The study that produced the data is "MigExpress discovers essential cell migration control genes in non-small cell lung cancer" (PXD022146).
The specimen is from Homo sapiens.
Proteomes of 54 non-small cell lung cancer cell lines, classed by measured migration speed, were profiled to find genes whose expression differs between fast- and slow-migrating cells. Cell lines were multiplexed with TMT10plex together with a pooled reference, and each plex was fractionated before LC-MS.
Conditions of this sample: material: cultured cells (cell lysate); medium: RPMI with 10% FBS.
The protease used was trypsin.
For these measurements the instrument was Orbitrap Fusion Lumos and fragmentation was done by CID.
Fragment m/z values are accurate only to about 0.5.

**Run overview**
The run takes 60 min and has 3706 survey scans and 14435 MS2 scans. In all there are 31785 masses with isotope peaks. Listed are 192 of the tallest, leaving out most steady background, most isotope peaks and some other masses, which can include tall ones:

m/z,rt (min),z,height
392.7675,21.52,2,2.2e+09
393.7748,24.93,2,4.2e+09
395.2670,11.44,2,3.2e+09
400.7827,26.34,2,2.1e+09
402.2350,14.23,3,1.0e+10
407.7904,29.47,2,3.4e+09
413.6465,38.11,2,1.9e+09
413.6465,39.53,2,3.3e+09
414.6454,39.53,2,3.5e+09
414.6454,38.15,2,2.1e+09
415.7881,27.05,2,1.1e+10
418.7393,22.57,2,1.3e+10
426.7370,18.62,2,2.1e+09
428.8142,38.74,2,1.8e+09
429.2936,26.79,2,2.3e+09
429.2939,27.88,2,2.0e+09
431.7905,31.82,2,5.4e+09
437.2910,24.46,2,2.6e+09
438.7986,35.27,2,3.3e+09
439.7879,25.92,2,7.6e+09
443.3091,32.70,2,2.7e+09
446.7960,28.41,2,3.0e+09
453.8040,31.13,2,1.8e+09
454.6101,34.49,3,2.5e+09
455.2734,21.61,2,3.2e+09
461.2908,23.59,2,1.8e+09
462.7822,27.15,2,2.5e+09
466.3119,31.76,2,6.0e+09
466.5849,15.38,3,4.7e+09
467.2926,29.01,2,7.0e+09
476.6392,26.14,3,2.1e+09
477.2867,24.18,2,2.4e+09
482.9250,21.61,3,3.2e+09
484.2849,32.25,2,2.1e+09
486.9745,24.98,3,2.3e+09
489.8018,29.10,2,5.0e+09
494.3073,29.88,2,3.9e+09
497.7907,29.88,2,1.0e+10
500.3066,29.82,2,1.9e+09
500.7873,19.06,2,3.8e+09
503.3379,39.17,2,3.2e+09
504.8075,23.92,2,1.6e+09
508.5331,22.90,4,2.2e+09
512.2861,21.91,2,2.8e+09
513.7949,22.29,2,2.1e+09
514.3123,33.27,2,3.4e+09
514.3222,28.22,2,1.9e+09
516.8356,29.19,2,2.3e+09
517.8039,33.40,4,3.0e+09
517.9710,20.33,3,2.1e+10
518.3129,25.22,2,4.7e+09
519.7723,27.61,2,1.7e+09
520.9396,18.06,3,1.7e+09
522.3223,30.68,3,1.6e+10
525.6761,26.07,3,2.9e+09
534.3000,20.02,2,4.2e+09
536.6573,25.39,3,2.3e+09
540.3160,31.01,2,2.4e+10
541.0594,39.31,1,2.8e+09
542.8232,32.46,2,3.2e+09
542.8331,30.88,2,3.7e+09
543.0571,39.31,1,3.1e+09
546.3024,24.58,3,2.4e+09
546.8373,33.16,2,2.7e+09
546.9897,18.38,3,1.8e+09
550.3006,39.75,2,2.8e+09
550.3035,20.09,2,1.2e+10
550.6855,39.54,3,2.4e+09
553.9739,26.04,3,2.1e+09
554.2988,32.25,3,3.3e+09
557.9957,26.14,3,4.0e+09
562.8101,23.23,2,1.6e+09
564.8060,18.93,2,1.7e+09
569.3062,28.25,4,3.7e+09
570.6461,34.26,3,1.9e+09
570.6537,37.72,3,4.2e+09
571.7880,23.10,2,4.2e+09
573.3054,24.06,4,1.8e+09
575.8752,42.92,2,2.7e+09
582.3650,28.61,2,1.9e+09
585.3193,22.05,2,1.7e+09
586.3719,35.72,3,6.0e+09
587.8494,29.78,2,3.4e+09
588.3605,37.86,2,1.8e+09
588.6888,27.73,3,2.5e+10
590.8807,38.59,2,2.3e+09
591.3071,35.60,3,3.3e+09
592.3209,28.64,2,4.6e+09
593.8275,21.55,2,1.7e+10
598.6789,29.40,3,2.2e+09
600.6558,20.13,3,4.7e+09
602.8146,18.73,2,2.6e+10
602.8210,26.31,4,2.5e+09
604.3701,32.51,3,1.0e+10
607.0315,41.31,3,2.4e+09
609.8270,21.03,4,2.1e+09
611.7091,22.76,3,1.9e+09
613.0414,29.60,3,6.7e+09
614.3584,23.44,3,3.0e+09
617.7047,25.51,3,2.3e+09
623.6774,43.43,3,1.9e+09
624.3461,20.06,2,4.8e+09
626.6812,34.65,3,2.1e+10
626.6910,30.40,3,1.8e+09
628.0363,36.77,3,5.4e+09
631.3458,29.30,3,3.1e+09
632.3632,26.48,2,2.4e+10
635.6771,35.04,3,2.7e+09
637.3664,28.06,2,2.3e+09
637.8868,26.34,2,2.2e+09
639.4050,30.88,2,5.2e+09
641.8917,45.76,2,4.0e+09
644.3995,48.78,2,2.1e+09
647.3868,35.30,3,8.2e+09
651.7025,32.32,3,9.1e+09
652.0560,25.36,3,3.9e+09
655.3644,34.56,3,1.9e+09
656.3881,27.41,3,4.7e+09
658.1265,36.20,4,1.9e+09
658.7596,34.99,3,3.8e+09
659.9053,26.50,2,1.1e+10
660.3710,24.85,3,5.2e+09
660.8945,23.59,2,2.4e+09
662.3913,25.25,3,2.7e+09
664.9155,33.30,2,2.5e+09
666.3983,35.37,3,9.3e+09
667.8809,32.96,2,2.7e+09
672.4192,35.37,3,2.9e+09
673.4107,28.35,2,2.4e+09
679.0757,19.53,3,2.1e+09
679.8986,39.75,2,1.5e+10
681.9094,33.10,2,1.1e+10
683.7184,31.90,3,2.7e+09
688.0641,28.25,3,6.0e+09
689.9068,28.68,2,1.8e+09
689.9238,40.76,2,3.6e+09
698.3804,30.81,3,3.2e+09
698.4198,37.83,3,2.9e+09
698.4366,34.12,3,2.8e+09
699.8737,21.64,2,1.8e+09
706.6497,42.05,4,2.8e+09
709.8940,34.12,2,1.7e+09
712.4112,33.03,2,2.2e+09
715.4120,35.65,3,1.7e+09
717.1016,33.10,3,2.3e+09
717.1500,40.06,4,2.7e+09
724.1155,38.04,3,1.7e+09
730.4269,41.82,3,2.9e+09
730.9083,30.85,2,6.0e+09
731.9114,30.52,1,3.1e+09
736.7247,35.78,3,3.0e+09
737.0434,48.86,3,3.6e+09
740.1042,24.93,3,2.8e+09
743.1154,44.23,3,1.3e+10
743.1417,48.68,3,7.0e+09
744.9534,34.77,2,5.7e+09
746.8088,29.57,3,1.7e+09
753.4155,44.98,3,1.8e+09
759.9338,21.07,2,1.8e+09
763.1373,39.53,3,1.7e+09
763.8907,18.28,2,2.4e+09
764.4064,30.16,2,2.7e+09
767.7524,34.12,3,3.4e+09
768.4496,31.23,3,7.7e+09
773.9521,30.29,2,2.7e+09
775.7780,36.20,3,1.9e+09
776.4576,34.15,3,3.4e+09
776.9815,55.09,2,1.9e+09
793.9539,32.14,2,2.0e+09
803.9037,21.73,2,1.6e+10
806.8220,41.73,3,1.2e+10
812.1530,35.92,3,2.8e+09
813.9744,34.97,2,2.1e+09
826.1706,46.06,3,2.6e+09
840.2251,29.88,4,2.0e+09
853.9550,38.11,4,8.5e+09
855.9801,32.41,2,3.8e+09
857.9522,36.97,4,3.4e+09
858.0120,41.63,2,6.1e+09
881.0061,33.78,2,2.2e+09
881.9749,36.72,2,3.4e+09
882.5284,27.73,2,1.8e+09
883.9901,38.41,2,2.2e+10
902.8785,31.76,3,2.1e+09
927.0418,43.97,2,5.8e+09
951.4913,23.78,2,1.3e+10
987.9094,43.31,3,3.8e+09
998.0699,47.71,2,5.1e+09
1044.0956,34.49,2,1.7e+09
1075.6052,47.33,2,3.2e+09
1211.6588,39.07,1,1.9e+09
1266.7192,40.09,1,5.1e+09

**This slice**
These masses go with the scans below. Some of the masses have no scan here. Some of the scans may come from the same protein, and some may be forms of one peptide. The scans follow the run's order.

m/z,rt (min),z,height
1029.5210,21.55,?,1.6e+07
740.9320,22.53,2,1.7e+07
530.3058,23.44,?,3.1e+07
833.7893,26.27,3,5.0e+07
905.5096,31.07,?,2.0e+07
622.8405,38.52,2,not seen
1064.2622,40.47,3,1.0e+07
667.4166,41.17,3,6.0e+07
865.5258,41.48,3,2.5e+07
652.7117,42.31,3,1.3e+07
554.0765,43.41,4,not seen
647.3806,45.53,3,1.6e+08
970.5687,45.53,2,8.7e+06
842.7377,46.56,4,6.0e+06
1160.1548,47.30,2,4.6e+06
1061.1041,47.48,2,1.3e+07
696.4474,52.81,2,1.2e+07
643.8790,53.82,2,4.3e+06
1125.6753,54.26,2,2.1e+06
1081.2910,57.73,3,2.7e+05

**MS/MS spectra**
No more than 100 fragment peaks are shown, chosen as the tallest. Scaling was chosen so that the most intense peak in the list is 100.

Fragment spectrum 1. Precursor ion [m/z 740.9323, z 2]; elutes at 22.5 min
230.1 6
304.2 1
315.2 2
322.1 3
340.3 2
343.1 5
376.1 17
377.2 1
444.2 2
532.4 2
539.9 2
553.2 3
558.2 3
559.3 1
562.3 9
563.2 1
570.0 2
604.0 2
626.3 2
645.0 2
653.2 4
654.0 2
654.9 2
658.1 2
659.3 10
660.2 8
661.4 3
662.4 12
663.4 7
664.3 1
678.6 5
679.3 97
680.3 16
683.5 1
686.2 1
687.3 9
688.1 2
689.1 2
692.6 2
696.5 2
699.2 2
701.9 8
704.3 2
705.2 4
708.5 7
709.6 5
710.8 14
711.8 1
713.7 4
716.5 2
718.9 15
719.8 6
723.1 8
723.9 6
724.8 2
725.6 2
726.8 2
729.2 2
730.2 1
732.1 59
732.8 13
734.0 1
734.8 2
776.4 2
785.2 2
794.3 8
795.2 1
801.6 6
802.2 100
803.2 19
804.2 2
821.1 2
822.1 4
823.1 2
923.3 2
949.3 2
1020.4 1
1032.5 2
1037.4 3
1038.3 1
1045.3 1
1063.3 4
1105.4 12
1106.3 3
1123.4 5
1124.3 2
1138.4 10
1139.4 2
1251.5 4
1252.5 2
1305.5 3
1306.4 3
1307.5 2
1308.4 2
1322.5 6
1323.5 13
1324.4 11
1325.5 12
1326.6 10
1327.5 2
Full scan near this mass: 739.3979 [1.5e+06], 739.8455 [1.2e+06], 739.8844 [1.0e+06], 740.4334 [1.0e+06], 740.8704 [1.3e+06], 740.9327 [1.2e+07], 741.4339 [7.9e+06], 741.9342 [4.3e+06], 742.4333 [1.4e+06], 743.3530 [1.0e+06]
Best candidate: (+229.16)-LTNEDFRK(+229.16)
Posterior probability: 99%
Protein: Protein Red (IK, Q13123)
What each peak is:
802.2 → b5+
679.3 → y3+
732.1 → prec-H2O++
803.2 → b5+ 13C
376.1 → y1+
680.3 → y3+ 13C
732.8 → prec-NH3++
1105.4 → b7+
659.3 → a4+
1138.4 → y7+
687.3 → b4+
794.3 → y4+
343.1 → b1+
1106.3 → b7+ 13C
1037.4 → y6+
558.2 → b3+
315.2 → a1+
923.3 → y5+
1139.4 → y7+ 13C
444.2 → b2+
949.3 → b6+
688.1 → b4+ 13C
795.2 → y4+ 13C
559.3 → b3+ 13C
1038.3 → y6+ 13C
377.2 → y1+ 13C

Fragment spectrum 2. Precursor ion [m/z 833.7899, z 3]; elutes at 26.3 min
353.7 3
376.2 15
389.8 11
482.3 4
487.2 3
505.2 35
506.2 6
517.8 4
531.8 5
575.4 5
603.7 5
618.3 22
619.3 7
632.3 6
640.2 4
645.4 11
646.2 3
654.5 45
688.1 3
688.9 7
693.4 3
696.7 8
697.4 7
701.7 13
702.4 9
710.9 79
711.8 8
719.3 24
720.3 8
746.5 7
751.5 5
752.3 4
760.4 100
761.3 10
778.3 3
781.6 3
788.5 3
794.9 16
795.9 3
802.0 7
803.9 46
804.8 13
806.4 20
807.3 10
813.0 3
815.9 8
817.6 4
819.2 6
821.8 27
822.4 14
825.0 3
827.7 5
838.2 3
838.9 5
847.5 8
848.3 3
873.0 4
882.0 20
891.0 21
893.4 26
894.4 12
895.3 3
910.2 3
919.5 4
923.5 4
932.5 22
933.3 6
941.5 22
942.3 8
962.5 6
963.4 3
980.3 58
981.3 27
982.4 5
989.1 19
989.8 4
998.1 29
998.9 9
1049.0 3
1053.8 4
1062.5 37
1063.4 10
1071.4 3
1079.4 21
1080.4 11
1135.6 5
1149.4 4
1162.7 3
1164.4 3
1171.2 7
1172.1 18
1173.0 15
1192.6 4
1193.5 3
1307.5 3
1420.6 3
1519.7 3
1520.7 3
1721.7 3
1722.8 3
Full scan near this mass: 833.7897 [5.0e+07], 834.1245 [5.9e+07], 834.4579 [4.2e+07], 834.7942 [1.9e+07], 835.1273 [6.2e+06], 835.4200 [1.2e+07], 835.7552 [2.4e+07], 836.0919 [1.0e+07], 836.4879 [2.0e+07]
Best candidate: (+229.16)-YNRDANVSGTLVSSSTLEK(+229.16)
Posterior probability: 99%
Protein: PRKC apoptosis WT1 regulator protein (PAWR, Q96IZ0)
What each peak is:
760.4 → b12++
710.9 → b11++
980.3 → y7+
803.9 → b13++
654.5 → b10++
1062.5 → b18++ or b7+
505.2 → y2+
998.1 → b17++
981.3 → y7+ 13C
893.4 → y6+
719.3 → y4+
941.5 → b16++
932.5 → b16-H2O++
618.3 → y3+
1079.4 → y8+
891.0 → b15++
882.0 → b15-H2O++
806.4 → y5+
989.1 → b17-H2O++
794.9 → b13-H2O++
376.2 → y1+
894.4 → y6+ 13C
389.8 → b4++
645.4 → b10-H2O++ or b3-H2O+
1080.4 → y8+ 13C
807.3 → y5+ 13C
702.4 → y4-NH3+ or b11-NH3++
847.5 → b14++
720.3 → y4+ 13C
619.3 → y3+ 13C
962.5 → y7-H2O+
506.2 → y2+ 13C
603.7 → b9++
1192.6 → y9+
1149.4 → b8+
778.3 → b4+
1520.7 → b12+ 13C
788.5 → y5-H2O+
1519.7 → b12+
1420.6 → b11+
1193.5 → y9+ 13C

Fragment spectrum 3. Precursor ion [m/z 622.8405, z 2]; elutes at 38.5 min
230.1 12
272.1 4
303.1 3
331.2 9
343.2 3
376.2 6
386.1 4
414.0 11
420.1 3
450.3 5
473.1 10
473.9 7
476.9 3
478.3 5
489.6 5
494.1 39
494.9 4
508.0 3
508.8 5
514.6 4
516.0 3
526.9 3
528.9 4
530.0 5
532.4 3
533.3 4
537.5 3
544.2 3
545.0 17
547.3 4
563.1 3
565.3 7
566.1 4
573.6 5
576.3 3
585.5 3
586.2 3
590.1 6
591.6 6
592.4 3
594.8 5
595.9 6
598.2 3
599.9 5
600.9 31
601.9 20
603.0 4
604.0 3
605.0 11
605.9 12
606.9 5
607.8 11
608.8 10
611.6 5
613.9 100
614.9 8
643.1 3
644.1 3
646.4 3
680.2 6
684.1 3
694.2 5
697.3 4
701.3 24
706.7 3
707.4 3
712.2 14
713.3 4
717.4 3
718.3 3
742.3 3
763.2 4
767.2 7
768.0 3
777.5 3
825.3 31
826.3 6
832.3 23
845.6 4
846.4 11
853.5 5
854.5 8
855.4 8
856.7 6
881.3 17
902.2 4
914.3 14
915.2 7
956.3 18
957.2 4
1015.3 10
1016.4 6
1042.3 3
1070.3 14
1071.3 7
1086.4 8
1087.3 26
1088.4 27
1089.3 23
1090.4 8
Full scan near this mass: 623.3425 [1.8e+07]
Best candidate: (+229.16)-TFSFLMNR
Posterior probability: 99%
Protein: Rho guanine nucleotide exchange factor 28 (ARHGEF28, Q8N1W1)
What each peak is:
613.9 → prec-H2O++
825.3 → b5+
956.3 → b6+
1070.3 → b7+
914.3 → y7+
712.2 → b4+
331.2 → b1+
1071.3 → b7+ 13C
767.2 → y6+
915.2 → y7+ 13C
680.2 → y5+
826.3 → b5+ 13C
694.2 → b4-H2O+
713.3 → b4+ 13C
957.2 → b6+ 13C
420.1 → y3+
303.1 → a1+

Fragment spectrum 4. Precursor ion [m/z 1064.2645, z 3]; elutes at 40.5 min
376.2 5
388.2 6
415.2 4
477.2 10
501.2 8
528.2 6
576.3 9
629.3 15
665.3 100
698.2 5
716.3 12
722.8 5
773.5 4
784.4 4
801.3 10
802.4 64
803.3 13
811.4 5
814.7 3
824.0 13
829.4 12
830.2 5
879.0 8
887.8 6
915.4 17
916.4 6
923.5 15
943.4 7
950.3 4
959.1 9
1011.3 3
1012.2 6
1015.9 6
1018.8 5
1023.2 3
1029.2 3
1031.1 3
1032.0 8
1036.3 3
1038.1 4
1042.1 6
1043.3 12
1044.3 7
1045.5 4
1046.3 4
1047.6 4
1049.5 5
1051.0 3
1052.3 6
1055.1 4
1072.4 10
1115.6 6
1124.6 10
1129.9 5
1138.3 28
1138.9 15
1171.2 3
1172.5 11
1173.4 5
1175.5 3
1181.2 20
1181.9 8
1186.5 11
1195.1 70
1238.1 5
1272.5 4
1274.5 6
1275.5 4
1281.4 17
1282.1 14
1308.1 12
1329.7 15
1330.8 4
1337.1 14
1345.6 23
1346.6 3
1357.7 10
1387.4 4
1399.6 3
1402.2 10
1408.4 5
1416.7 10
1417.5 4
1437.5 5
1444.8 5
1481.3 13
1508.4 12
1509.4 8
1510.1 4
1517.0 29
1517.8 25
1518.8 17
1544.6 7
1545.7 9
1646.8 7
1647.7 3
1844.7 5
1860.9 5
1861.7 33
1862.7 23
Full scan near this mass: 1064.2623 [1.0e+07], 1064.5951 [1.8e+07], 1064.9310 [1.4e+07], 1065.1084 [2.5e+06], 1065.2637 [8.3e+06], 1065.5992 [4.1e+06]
Best candidate: (+229.16)-SALQSINEW(+15.99)AAQTTDGK(+229.16)LPEVTK(+229.16)
Posterior probability: 75%
Protein: Serpin H1 (SERPINH1, P50454), if the peptide is right
What each peak is:
665.3 → y8++
1195.1 → b18++
802.4 → y5+
1861.7 → b15+
1138.3 → b17++
1862.7 → b15+ 13C
1345.6 → b10+ or y20++
915.4 → y6+
1329.7 → y8+
629.3 → b4+
923.5 → y13++
1282.1 → y19++
1337.1 → y20-NH3++ or y20-H2O++
803.3 → y5+ 13C
824.0 → y11++
829.4 → b6+
716.3 → b5+
1308.1 → b20++
1172.5 → y17-H2O++
1186.5 → b18-NH3++ or b18-H2O++
1402.2 → y21++
1072.4 → b8+
1357.7 → b21++
1416.7 → b11+
1124.6 → y16++
477.2 → y2+
1545.7 → y10+
959.1 → y14++ or y22+++
576.3 → y3+
1181.9 → y17++
501.2 → b3+
943.4 → b7+
1544.6 → b12+
1646.8 → y11+
887.8 → y12++
1274.5 → b9+
916.4 → y6+ 13C
388.2 → b2+
376.2 → y1+
1408.4 → b22++
830.2 → b6+ 13C
722.8 → y9++
811.4 → b6-H2O+
1238.1 → y18++
1444.8 → y9+
698.2 → b5-H2O+
1330.8 → y8+ 13C
1275.5 → b9+ 13C
1417.5 → b11+ 13C
784.4 → y5-H2O+
1647.7 → y11+ 13C

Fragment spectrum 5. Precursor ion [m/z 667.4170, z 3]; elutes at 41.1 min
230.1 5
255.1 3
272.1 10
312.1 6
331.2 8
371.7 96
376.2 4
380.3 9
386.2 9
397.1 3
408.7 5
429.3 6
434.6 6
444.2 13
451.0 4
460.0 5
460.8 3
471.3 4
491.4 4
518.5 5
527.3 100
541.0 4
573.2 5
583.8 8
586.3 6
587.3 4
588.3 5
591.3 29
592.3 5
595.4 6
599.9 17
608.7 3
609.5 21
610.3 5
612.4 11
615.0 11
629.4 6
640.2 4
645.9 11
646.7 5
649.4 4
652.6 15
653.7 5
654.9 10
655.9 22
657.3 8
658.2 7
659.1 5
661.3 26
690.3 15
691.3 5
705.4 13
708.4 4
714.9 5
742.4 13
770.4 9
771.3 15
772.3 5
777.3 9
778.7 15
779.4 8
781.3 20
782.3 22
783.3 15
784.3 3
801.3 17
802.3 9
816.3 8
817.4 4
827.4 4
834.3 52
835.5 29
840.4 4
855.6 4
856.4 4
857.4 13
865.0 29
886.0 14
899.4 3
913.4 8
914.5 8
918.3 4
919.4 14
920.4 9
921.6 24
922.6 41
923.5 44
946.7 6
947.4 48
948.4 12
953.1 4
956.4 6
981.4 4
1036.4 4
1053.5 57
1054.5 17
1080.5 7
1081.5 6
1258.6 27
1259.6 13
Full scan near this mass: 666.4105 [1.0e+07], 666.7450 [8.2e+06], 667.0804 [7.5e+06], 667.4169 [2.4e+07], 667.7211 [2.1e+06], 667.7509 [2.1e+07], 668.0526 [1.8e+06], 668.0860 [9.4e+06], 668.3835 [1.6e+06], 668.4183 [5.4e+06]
Best candidate: (+229.16)-TLFVSGLPVDIK(+229.16)PR
Posterior probability: 99%
Protein: RNA-binding protein with multiple splicing 2 (RBPMS2, Q6ZRY4)
What each peak is:
527.3 → y7++
371.7 → y4++
1053.5 → y7+
834.3 → b6+
947.4 → b7+
865.0 → b12++
591.3 → b3+
1258.6 → b10+
661.3 → prec-H2O+++
655.9 → y10++
1054.5 → y7+ 13C
690.3 → b4+
778.7 → y12++
857.4 → y5+
444.2 → b2+
742.4 → y4+
705.4 → y11++
1259.6 → b10+ 13C
948.4 → b7+ 13C
612.4 → y9++
272.1 → y2+
777.3 → b5+
331.2 → b1+
816.3 → b6-H2O+
583.8 → y8++
629.4 → y3+
956.4 → y6+
691.3 → b4+ 13C
573.2 → b3-H2O+
592.3 → b3+ 13C
840.4 → y5-NH3+
817.4 → b6-H2O+ 13C

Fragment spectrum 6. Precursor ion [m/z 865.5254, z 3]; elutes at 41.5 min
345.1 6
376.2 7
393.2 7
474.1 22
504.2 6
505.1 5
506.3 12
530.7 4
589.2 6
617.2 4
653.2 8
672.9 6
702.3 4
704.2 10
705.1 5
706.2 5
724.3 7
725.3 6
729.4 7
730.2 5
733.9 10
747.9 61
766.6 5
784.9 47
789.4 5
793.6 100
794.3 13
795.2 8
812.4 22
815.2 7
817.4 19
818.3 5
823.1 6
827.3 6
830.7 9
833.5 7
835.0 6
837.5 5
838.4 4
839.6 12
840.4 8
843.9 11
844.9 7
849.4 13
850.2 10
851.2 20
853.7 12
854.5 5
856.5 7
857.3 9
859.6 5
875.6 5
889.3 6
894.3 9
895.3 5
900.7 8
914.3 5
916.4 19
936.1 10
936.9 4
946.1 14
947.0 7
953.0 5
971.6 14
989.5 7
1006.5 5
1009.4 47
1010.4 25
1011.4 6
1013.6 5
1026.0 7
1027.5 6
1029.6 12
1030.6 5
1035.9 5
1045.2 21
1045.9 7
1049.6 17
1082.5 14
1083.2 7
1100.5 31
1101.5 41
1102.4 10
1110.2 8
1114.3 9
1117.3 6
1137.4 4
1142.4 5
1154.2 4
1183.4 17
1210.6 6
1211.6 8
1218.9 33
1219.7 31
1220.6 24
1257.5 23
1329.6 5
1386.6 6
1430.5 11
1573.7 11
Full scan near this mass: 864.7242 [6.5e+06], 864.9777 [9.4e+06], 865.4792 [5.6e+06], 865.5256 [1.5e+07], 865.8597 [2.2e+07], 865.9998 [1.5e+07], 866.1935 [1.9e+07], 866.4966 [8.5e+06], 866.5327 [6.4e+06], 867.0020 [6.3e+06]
Best candidate: (+229.16)-YIFAAVDQK(+229.16)PSVISLQK(+229.16)
Posterior probability: 99%
Protein: Rho guanine nucleotide exchange factor 28 (ARHGEF28, Q8N1W1)
What each peak is:
793.6 → y10++
747.9 → b9++
1009.4 → b7+
1101.5 → y16++
1100.5 → y8+
1010.4 → b7+ 13C
1045.2 → y15++
851.2 → y11++
916.4 → y6+
817.4 → y5+
971.6 → y14++
946.1 → b13++
506.3 → b2+
704.2 → y4+
936.1 → y13++
830.7 → b11-H2O++
894.3 → b6+
653.2 → b3+
1110.2 → b16++
900.7 → y12++
989.5 → b14++
729.4 → y9++
376.2 → y1+
724.3 → b4+
393.2 → b1+
1045.9 → b15++
504.2 → y2+
706.2 → b4-H2O+
895.3 → b6+ 13C
818.3 → y5+ 13C
705.1 → y4+ 13C
1137.4 → b8+
617.2 → y3+

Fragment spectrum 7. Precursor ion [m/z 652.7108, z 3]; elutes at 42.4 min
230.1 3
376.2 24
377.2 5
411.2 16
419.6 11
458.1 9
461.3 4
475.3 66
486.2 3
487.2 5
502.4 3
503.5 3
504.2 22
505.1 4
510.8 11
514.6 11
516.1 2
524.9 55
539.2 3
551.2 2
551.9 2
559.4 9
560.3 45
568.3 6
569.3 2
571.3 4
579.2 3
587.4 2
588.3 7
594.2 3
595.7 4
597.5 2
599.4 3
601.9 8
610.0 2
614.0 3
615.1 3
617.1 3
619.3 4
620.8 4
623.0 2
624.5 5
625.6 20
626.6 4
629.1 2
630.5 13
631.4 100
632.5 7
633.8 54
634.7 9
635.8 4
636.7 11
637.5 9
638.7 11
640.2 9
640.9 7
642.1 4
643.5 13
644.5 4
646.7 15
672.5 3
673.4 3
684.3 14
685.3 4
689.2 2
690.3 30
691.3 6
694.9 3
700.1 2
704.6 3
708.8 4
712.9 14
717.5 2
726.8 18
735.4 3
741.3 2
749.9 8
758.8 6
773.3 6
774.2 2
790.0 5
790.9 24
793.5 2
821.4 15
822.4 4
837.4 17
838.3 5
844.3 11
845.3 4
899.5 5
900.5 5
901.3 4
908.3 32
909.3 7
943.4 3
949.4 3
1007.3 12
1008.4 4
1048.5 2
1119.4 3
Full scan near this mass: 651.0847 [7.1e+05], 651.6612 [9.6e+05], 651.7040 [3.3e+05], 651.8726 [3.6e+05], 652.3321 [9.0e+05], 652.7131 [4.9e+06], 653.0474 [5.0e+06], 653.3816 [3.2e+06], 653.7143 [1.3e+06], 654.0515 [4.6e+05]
Best candidate: (+229.16)-LDILHQVAM(+15.99)WQK(+229.16)
Posterior probability: 99%
Protein: Large ribosomal subunit protein uL4m (MRPL4, Q9BYD3)
What each peak is:
475.3 → b6++
524.9 → b7++
633.8 → b9++
560.3 → b8++
908.3 → y5+
690.3 → y3+
790.9 → b11++
376.2 → y1+
504.2 → y2+
726.8 → b10++
837.4 → y4+
411.2 → b5++
821.4 → b5+
646.7 → prec-H2O+++
684.3 → b4+
1007.3 → y6+
636.7 → y8++
458.1 → b2+
749.9 → y10++
909.3 → y5+ 13C
568.3 → y7++
691.3 → y3+ 13C
377.2 → y1+ 13C
838.3 → y4+ 13C
487.2 → y2-NH3+
822.4 → b5+ 13C
505.1 → y2+ 13C
1008.4 → y6+ 13C
571.3 → b3+
685.3 → b4+ 13C
949.4 → b6+
486.2 → y2-H2O+
1048.5 → b7+

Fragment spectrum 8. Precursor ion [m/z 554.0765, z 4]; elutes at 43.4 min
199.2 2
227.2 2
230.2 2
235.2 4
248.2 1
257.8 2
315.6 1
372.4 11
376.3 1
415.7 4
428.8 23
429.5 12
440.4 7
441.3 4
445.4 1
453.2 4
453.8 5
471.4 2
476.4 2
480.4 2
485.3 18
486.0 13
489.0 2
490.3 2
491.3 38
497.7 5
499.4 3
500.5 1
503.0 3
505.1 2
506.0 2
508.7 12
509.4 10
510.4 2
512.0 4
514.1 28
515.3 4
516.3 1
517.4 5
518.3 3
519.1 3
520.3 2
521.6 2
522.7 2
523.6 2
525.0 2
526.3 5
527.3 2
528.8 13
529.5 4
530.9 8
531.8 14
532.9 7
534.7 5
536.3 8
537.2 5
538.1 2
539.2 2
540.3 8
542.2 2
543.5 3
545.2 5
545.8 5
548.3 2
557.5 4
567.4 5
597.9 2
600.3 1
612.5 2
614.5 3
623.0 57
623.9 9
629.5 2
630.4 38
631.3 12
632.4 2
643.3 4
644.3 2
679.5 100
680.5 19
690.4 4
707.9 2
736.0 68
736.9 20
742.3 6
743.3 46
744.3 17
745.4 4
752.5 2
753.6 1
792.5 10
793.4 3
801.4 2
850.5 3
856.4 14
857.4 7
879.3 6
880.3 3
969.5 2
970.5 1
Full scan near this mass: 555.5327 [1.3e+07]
Best candidate: (+229.16)-LSSLIILMPHHVEPLER
Posterior probability: 99%
Protein: Serpin H1 (SERPINH1, P50454)
What each peak is:
679.5 → y11++
736.0 → y12++
623.0 → y10++
743.3 → b5+
491.3 → b11+++ or y12+++
630.4 → b4+
514.1 → y4+
428.8 → b6++
744.3 → b5+ 13C
856.4 → b6+
528.8 → y13+++
508.7 → y8++
631.3 → b4+ 13C
792.5 → y13++
857.4 → b6+ 13C
742.3 → y6+
879.3 → y7+
643.3 → y5+
880.3 → y7+ 13C
850.5 → b13++
969.5 → b7+
644.3 → y5+ 13C
970.5 → b7+ 13C

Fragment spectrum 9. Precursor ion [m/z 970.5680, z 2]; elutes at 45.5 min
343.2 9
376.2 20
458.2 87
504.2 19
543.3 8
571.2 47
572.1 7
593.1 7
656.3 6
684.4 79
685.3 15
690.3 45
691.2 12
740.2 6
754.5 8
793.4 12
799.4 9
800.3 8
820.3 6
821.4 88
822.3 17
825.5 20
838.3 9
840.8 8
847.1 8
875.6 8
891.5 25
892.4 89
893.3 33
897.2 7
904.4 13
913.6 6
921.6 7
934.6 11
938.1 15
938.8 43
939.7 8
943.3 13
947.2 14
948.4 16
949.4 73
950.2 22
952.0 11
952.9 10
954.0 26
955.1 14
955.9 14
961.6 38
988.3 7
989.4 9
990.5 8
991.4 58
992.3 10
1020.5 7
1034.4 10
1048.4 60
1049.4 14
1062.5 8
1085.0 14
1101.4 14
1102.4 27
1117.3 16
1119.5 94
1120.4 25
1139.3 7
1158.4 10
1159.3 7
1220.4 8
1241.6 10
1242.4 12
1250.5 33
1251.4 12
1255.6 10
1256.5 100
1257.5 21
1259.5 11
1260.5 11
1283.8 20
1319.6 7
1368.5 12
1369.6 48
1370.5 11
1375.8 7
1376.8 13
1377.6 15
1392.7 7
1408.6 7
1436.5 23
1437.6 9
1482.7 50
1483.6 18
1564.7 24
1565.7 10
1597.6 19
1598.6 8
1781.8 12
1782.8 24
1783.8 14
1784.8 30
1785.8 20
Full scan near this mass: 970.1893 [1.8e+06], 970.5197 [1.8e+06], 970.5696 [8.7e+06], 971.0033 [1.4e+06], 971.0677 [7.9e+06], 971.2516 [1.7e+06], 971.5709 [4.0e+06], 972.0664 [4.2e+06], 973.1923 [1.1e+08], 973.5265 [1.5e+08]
Against scan 7, the neutral mass is about 15.99 Da lighter. Recurring here: that scan's b2+, b3+, b4+, b6+, b7+, y1+, y2+ and y3+. Moved by the same mass: that scan's y5+ to 892.4, y6+ to 991.4.
Best candidate: (+229.16)-LDILHQVAMWQK(+229.16)
Posterior probability: 99%
Protein: Large ribosomal subunit protein uL4m (MRPL4, Q9BYD3)
What each peak is:
1256.5 → y8+
1119.5 → y7+
892.4 → y5+
821.4 → b5+ or y4+
458.2 → b2+
684.4 → b4+
949.4 → b6+
1048.4 → b7+
991.4 → y6+
1482.7 → y10+
1369.6 → y9+
571.2 → b3+
690.3 → y3+
961.6 → prec-H2O++
1250.5 → b9+
893.3 → y5+ 13C
1102.4 → y7-NH3+ or b8-NH3+
1120.4 → y7+ 13C
1564.7 → b11+
1436.5 → b10+
950.2 → b6+ 13C
1257.5 → y8+ 13C
376.2 → y1+
504.2 → y2+
1597.6 → y11+
1483.6 → y10+ 13C
685.3 → b4+ 13C
1101.4 → b8-H2O+ or y7-H2O+
1049.4 → b7+ 13C
691.2 → y3+ 13C
1251.4 → b9+ 13C
793.4 → a5+
1370.5 → y9+ 13C
1565.7 → b11+ 13C
992.3 → y6+ 13C
799.4 → y11++
343.2 → b1+
1437.6 → b10+ 13C
1598.6 → y11+ 13C
543.3 → a3+
1020.5 → a7+
572.1 → b3+ 13C
1408.6 → a10+
656.3 → a4+

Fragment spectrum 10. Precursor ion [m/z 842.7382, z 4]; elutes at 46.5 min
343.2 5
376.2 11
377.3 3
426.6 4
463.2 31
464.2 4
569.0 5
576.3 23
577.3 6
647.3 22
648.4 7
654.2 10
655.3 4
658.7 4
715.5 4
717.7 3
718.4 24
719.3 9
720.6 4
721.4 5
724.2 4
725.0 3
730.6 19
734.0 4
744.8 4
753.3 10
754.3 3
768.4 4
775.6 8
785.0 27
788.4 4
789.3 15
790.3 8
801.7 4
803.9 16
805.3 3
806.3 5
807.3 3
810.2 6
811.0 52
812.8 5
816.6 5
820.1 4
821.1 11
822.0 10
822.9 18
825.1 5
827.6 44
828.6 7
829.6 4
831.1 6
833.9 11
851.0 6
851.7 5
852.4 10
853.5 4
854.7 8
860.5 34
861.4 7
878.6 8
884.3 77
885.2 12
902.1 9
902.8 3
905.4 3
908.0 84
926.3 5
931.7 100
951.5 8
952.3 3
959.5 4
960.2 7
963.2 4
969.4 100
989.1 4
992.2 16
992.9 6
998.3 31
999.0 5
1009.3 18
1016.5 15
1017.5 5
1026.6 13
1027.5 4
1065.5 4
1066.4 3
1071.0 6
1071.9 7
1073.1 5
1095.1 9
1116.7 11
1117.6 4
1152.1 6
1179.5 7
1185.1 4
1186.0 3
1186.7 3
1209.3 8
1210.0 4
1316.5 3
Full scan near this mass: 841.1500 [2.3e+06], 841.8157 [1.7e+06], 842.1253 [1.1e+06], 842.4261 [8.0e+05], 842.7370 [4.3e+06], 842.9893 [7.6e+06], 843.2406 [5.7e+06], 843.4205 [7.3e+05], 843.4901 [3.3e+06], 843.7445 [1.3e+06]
Best candidate: (+229.16)-LPVDVVVNASNEDLK(+229.16)HYGGLAAALSK(+229.16)
Posterior probability: 99%
Protein: Protein mono-ADP-ribosyltransferase PARP14 (PARP14, Q460N5)
What each peak is:
969.4 → b24+++
931.7 → b23+++
908.0 → b22+++
884.3 → b21+++
860.5 → b20+++
998.3 → b25+++
463.2 → y2+
785.0 → b17+++
718.4 → y5+
576.3 → y3+
647.3 → y4+
730.6 → b16+++
822.9 → b19+++
1009.3 → y25+++
803.9 → b18+++
1016.5 → y9+ or y15++
789.3 → y6+
1026.6 → b15++
1116.7 → y17++
376.2 → y1+
654.2 → b4+
852.4 → b6+
753.3 → b5+
719.3 → y5+ 13C
1095.1 → b16++
1209.3 → y19++
790.3 → y6+ 13C
1179.5 → y10+
648.4 → y4+ 13C
1152.1 → y18++
577.3 → y3+ 13C
343.2 → b1+
464.2 → y2+ 13C
853.5 → b6+ 13C
959.5 → y8+
655.3 → b4+ 13C
377.3 → y1+ 13C
754.3 → b5+ 13C

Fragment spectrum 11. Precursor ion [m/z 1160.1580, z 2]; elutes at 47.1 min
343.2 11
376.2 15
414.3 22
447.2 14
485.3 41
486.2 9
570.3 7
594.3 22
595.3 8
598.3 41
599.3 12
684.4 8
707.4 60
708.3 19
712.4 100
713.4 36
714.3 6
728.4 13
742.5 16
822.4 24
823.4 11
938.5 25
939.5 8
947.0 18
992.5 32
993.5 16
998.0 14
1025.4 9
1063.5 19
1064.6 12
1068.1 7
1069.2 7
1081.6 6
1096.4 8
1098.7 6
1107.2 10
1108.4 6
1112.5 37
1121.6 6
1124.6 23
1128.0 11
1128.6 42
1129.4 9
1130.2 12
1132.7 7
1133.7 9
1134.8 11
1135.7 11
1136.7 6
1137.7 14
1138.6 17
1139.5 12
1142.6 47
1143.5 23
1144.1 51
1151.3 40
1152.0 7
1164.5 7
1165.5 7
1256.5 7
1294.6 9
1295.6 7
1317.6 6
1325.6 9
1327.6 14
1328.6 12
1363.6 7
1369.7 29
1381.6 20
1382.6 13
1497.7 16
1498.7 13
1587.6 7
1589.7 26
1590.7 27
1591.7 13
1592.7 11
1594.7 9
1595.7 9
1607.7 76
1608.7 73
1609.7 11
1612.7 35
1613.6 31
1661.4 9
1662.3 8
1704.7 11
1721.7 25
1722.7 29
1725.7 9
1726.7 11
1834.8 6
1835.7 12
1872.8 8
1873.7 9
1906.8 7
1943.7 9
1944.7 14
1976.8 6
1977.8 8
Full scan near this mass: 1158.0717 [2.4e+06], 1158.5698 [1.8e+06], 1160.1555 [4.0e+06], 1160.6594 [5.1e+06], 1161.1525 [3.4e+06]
Best candidate: unassigned

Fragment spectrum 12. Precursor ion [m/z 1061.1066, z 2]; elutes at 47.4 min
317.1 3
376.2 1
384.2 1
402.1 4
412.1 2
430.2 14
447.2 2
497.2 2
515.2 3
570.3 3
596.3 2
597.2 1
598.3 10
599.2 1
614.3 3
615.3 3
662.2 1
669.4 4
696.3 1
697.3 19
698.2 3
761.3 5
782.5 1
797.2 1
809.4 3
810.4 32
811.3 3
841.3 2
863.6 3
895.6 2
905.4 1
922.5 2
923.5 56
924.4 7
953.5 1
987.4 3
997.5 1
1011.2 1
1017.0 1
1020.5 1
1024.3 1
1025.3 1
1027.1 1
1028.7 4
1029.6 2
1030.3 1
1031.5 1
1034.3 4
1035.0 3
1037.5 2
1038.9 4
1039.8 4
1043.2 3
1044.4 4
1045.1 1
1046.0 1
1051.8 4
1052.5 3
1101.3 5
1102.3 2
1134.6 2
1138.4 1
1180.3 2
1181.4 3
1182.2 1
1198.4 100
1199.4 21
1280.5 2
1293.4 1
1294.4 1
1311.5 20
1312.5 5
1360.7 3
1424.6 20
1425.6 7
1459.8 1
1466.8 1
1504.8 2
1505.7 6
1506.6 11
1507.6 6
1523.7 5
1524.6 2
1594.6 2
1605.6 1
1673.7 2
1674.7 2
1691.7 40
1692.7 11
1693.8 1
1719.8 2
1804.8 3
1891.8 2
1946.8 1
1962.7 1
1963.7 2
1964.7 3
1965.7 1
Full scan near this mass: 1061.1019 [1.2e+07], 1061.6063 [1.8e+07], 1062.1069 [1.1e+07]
Best candidate: (+229.16)-SLPAVLLPGGPEVMELNR
Posterior probability: 99%
Protein: Rho guanine nucleotide exchange factor 28 (ARHGEF28, Q8N1W1)
What each peak is:
1198.4 → y11+
923.5 → b7+
1691.7 → y16+
810.4 → b6+
1199.4 → y11+ 13C
1424.6 → y13+
1311.5 → y12+
697.3 → b5+
430.2 → b2+
1506.6 → y14-NH3+
1692.7 → y16+ 13C
598.3 → b4+
1425.6 → y13+ 13C
924.4 → b7+ 13C
1507.6 → y14-NH3+ 13C
1505.7 → y14-H2O+
1523.7 → y14+
1101.3 → y10+
1312.5 → y12+ 13C
761.3 → y6+
669.4 → a5+
1044.4 → y9+
987.4 → y8+
317.1 → b1+
1360.7 → b12+
1181.4 → y11-NH3+
811.3 → b6+ 13C
1804.8 → y17+
570.3 → a4+
698.2 → b5+ 13C
1673.7 → y16-H2O+
895.6 → a7+
1524.6 → y14+ 13C
1102.3 → y10+ 13C
1134.6 → b10+
1459.8 → b13+
599.2 → b4+ 13C
662.2 → y5+
1182.2 → y11-NH3+ 13C

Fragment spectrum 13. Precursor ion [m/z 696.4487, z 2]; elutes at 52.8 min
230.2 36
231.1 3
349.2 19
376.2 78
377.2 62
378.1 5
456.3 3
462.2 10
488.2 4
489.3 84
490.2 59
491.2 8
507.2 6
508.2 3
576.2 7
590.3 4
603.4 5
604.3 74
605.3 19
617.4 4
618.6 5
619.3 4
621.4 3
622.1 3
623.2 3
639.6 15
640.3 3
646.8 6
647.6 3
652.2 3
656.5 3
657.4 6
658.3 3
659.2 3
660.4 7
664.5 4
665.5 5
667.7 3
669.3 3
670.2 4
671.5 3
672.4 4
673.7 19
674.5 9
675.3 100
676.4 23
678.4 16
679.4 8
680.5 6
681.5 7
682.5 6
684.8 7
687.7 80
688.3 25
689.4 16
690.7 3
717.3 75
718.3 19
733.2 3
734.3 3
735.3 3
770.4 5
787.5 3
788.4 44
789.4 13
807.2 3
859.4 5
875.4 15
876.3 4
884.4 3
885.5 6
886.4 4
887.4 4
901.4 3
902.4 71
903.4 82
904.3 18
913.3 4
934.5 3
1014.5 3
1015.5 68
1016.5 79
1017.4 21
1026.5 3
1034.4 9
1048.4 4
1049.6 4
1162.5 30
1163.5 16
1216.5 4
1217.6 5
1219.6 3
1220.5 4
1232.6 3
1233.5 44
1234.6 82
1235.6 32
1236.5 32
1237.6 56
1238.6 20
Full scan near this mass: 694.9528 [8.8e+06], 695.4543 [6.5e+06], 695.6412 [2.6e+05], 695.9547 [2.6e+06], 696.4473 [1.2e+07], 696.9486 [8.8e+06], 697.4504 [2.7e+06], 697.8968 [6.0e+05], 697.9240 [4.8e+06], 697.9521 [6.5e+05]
Best candidate: (+229.16)-FLNLWLK(+229.16)
Posterior probability: 99%
Protein: Mitotic checkpoint serine/threonine-protein kinase BUB1 beta (BUB1B, O60566)
What each peak is:
675.3 → y3+
489.3 → y2+
903.4 → b5+
687.7 → prec-H2O++
1016.5 → b6+
376.2 → y1+
717.3 → b4+
604.3 → b3+
902.4 → y5+
1015.5 → y6+
788.4 → y4+
688.3 → prec-NH3++
676.4 → y3+ 13C
1017.4 → b6+ 13C
718.3 → b4+ 13C
349.2 → a1+
605.3 → b3+ 13C
904.3 → b5+ 13C
875.4 → a5+
789.4 → y4+ 13C
462.2 → a2+
576.2 → a3+
657.4 → y3-H2O+
770.4 → y4-H2O+
884.4 → y5-H2O+

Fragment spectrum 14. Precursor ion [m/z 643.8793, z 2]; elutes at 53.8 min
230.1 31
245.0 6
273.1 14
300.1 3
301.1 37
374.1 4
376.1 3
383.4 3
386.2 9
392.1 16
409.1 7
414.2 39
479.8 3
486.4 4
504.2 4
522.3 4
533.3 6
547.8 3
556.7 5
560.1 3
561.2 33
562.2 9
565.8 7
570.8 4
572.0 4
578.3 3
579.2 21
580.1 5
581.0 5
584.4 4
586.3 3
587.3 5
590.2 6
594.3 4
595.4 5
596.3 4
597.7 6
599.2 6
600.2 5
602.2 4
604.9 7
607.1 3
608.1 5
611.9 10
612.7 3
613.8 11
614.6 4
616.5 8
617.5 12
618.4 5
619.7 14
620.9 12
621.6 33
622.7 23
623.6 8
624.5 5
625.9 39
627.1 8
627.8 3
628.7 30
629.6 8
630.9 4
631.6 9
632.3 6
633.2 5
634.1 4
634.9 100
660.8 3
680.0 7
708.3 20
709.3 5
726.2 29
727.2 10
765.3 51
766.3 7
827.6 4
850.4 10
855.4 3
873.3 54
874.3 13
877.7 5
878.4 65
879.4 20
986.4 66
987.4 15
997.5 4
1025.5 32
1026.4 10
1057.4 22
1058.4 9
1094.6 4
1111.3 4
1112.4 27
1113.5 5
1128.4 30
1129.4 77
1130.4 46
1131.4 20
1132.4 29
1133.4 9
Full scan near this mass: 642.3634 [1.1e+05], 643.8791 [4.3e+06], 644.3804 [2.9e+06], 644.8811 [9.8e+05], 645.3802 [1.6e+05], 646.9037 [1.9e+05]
Best candidate: (+229.16)-ALFFGLFSR
Posterior probability: 99%
Protein: 3-keto-steroid reductase/17-beta-hydroxysteroid dehydrogenase 7 (HSD17B7, P56937)
What each peak is:
634.9 → prec-H2O++
986.4 → y8+
878.4 → b6+
873.3 → y7+
765.3 → b5+
414.2 → b2+
301.1 → b1+
561.2 → b3+
1025.5 → b7+
726.2 → y6+
1112.4 → b8+
579.2 → y5+
708.3 → b4+
879.4 → b6+ 13C
392.1 → y3-NH3+
987.4 → y8+ 13C
273.1 → a1+
874.3 → y7+ 13C
727.2 → y6+ 13C
850.4 → a6+
1026.4 → b7+ 13C
386.2 → a2+
766.3 → b5+ 13C
409.1 → y3+
533.3 → a3+
245.0 → y2-NH3+
1113.5 → b8+ 13C
580.1 → y5+ 13C
1094.6 → b8-H2O+
504.2 → y4-H2O+
997.5 → a7+
522.3 → y4+
855.4 → y7-H2O+

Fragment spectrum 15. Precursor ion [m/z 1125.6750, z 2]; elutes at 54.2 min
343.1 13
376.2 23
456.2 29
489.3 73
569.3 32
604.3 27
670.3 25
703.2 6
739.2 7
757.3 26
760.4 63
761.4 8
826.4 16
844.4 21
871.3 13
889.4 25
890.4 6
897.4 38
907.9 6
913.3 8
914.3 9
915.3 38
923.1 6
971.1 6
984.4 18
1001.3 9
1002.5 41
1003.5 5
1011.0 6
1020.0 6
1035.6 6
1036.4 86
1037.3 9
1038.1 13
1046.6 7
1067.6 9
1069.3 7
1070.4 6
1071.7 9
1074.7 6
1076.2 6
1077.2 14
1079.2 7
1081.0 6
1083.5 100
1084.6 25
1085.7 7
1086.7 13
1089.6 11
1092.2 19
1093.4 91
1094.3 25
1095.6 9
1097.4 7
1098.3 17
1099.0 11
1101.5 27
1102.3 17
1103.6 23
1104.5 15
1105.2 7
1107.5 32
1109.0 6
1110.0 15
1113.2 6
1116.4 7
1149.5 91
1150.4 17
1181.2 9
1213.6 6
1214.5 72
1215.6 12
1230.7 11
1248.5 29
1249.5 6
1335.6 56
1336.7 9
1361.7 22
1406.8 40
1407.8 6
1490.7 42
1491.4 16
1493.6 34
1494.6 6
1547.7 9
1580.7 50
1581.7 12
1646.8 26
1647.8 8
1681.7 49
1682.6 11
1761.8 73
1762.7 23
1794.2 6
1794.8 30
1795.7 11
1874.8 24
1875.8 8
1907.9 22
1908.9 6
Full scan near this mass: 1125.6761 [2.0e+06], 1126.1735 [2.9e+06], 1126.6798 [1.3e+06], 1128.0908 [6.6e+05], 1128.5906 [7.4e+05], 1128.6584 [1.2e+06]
Best candidate: (+229.16)-LILTSSASVIFEGVDIK(+229.16)
Posterior probability: 99%
Protein: Sterol-4-alpha-carboxylate 3-dehydrogenase, decarboxylating (NSDHL, Q15738)
What each peak is:
1083.5 → b9-H2O+
1149.5 → y8+
1036.4 → y7+
1761.8 → b15+
489.3 → y2+
1214.5 → b10+
760.4 → y5+
1335.6 → y10+
1580.7 → y13+
1681.7 → y14+
1490.7 → b12+
1002.5 → b8+
1406.8 → y11+
915.3 → b7+
897.4 → b7-H2O+
1493.6 → y12+
569.3 → b3+
1794.8 → y15+
1248.5 → y9+
456.2 → b2+
604.3 → y3+
1101.5 → b9+
1646.8 → b14+
757.3 → b5+
670.3 → b4+
1084.6 → b9-H2O+ 13C
889.4 → y6+
1874.8 → b16+
376.2 → y1+
1762.7 → b15+ 13C
1361.7 → b11+
1907.9 → y16+
844.4 → b6+
984.4 → b8-H2O+
1150.4 → y8+ 13C
826.4 → b6-H2O+
871.3 → y6-H2O+
343.1 → b1+
1215.6 → b10+ 13C
1581.7 → y13+ 13C
1682.6 → y14+ 13C
1795.7 → y15+ 13C
1336.7 → y10+ 13C
1037.3 → y7+ 13C
1547.7 → b13+
1875.8 → b16+ 13C
1647.8 → b14+ 13C
761.4 → y5+ 13C
739.2 → b5-H2O+
1908.9 → y16+ 13C
703.2 → y4+
890.4 → y6+ 13C
1494.6 → y12+ 13C
1407.8 → y11+ 13C
1249.5 → y9+ 13C
1003.5 → b8+ 13C

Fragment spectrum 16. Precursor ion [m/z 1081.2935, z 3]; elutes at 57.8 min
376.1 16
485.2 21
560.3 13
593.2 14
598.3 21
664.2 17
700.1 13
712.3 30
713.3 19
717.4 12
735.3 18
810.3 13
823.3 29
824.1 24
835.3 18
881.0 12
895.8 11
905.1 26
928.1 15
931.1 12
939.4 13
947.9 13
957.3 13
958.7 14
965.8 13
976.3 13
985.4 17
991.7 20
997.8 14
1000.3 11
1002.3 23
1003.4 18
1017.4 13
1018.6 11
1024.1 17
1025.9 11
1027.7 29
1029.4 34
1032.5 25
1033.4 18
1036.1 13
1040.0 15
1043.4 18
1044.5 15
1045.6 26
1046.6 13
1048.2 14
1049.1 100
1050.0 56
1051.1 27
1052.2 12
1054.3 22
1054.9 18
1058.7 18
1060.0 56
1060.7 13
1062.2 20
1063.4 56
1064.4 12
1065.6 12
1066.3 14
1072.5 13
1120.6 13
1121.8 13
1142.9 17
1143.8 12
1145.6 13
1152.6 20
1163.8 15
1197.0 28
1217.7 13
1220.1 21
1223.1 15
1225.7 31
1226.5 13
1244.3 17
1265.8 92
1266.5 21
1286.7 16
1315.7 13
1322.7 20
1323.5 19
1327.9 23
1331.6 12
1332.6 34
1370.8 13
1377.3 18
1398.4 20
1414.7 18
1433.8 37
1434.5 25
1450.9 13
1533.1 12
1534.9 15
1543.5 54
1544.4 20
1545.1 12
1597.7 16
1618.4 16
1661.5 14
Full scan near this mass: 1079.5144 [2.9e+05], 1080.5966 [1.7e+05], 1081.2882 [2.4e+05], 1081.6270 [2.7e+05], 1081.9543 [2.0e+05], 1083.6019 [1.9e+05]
Best candidate: (+229.16)-LAALNPESNTAGLDIFAK(+229.16)FSAYIK(+229.16)
Posterior probability: 99%
Protein: Chloride intracellular channel protein 1 (CLIC1, O00299)
What each peak is:
1265.8 → y19++
1433.8 → b23++
712.3 → b5+
598.3 → b4+
485.2 → b3+
1322.7 → y20++
1152.6 → y17++
1377.3 → b22++
376.1 → y1+
810.3 → y5+

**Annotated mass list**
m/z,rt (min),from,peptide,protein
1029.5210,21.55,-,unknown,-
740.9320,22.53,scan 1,(+229.16)-LTNEDFRK(+229.16),IK
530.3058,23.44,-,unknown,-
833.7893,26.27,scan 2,(+229.16)-YNRDANVSGTLVSSSTLEK(+229.16),PAWR
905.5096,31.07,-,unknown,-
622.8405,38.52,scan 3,(+229.16)-TFSFLMNR,ARHGEF28
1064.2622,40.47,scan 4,(+229.16)-SALQSINEW(+15.99)AAQTTDGK(+229.16)LPEVTK(+229.16) (uncertain),"SERPINH1, if the peptide is right"
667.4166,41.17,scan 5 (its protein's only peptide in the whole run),(+229.16)-TLFVSGLPVDIK(+229.16)PR,RBPMS2 (rests on one peptide)
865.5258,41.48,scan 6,(+229.16)-YIFAAVDQK(+229.16)PSVISLQK(+229.16),ARHGEF28
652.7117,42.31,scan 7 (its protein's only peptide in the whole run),(+229.16)-LDILHQVAM(+15.99)WQK(+229.16),MRPL4 (rests on one peptide)
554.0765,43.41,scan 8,(+229.16)-LSSLIILMPHHVEPLER,SERPINH1
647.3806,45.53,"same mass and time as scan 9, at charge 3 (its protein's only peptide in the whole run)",(+229.16)-LDILHQVAMWQK(+229.16),MRPL4 (rests on one peptide)
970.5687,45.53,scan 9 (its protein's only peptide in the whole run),(+229.16)-LDILHQVAMWQK(+229.16),MRPL4 (rests on one peptide)
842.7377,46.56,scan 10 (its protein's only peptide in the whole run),(+229.16)-LPVDVVVNASNEDLK(+229.16)HYGGLAAALSK(+229.16),PARP14 (rests on one peptide)
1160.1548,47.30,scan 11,unknown,-
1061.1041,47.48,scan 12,(+229.16)-SLPAVLLPGGPEVMELNR,ARHGEF28
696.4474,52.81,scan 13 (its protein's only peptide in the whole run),(+229.16)-FLNLWLK(+229.16),BUB1B (rests on one peptide)
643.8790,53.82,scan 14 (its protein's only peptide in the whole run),(+229.16)-ALFFGLFSR,HSD17B7 (rests on one peptide)
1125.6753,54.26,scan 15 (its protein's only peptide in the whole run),(+229.16)-LILTSSASVIFEGVDIK(+229.16),NSDHL (rests on one peptide)
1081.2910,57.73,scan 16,(+229.16)-LAALNPESNTAGLDIFAK(+229.16)FSAYIK(+229.16),CLIC1

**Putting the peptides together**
- Scans 3, 6 and 12: 3 peptides of Rho guanine nucleotide exchange factor 28 (ARHGEF28, Q8N1W1). These scans cover residues 622-629, 1124-1140 and 1538-1555 of its 1705 residues.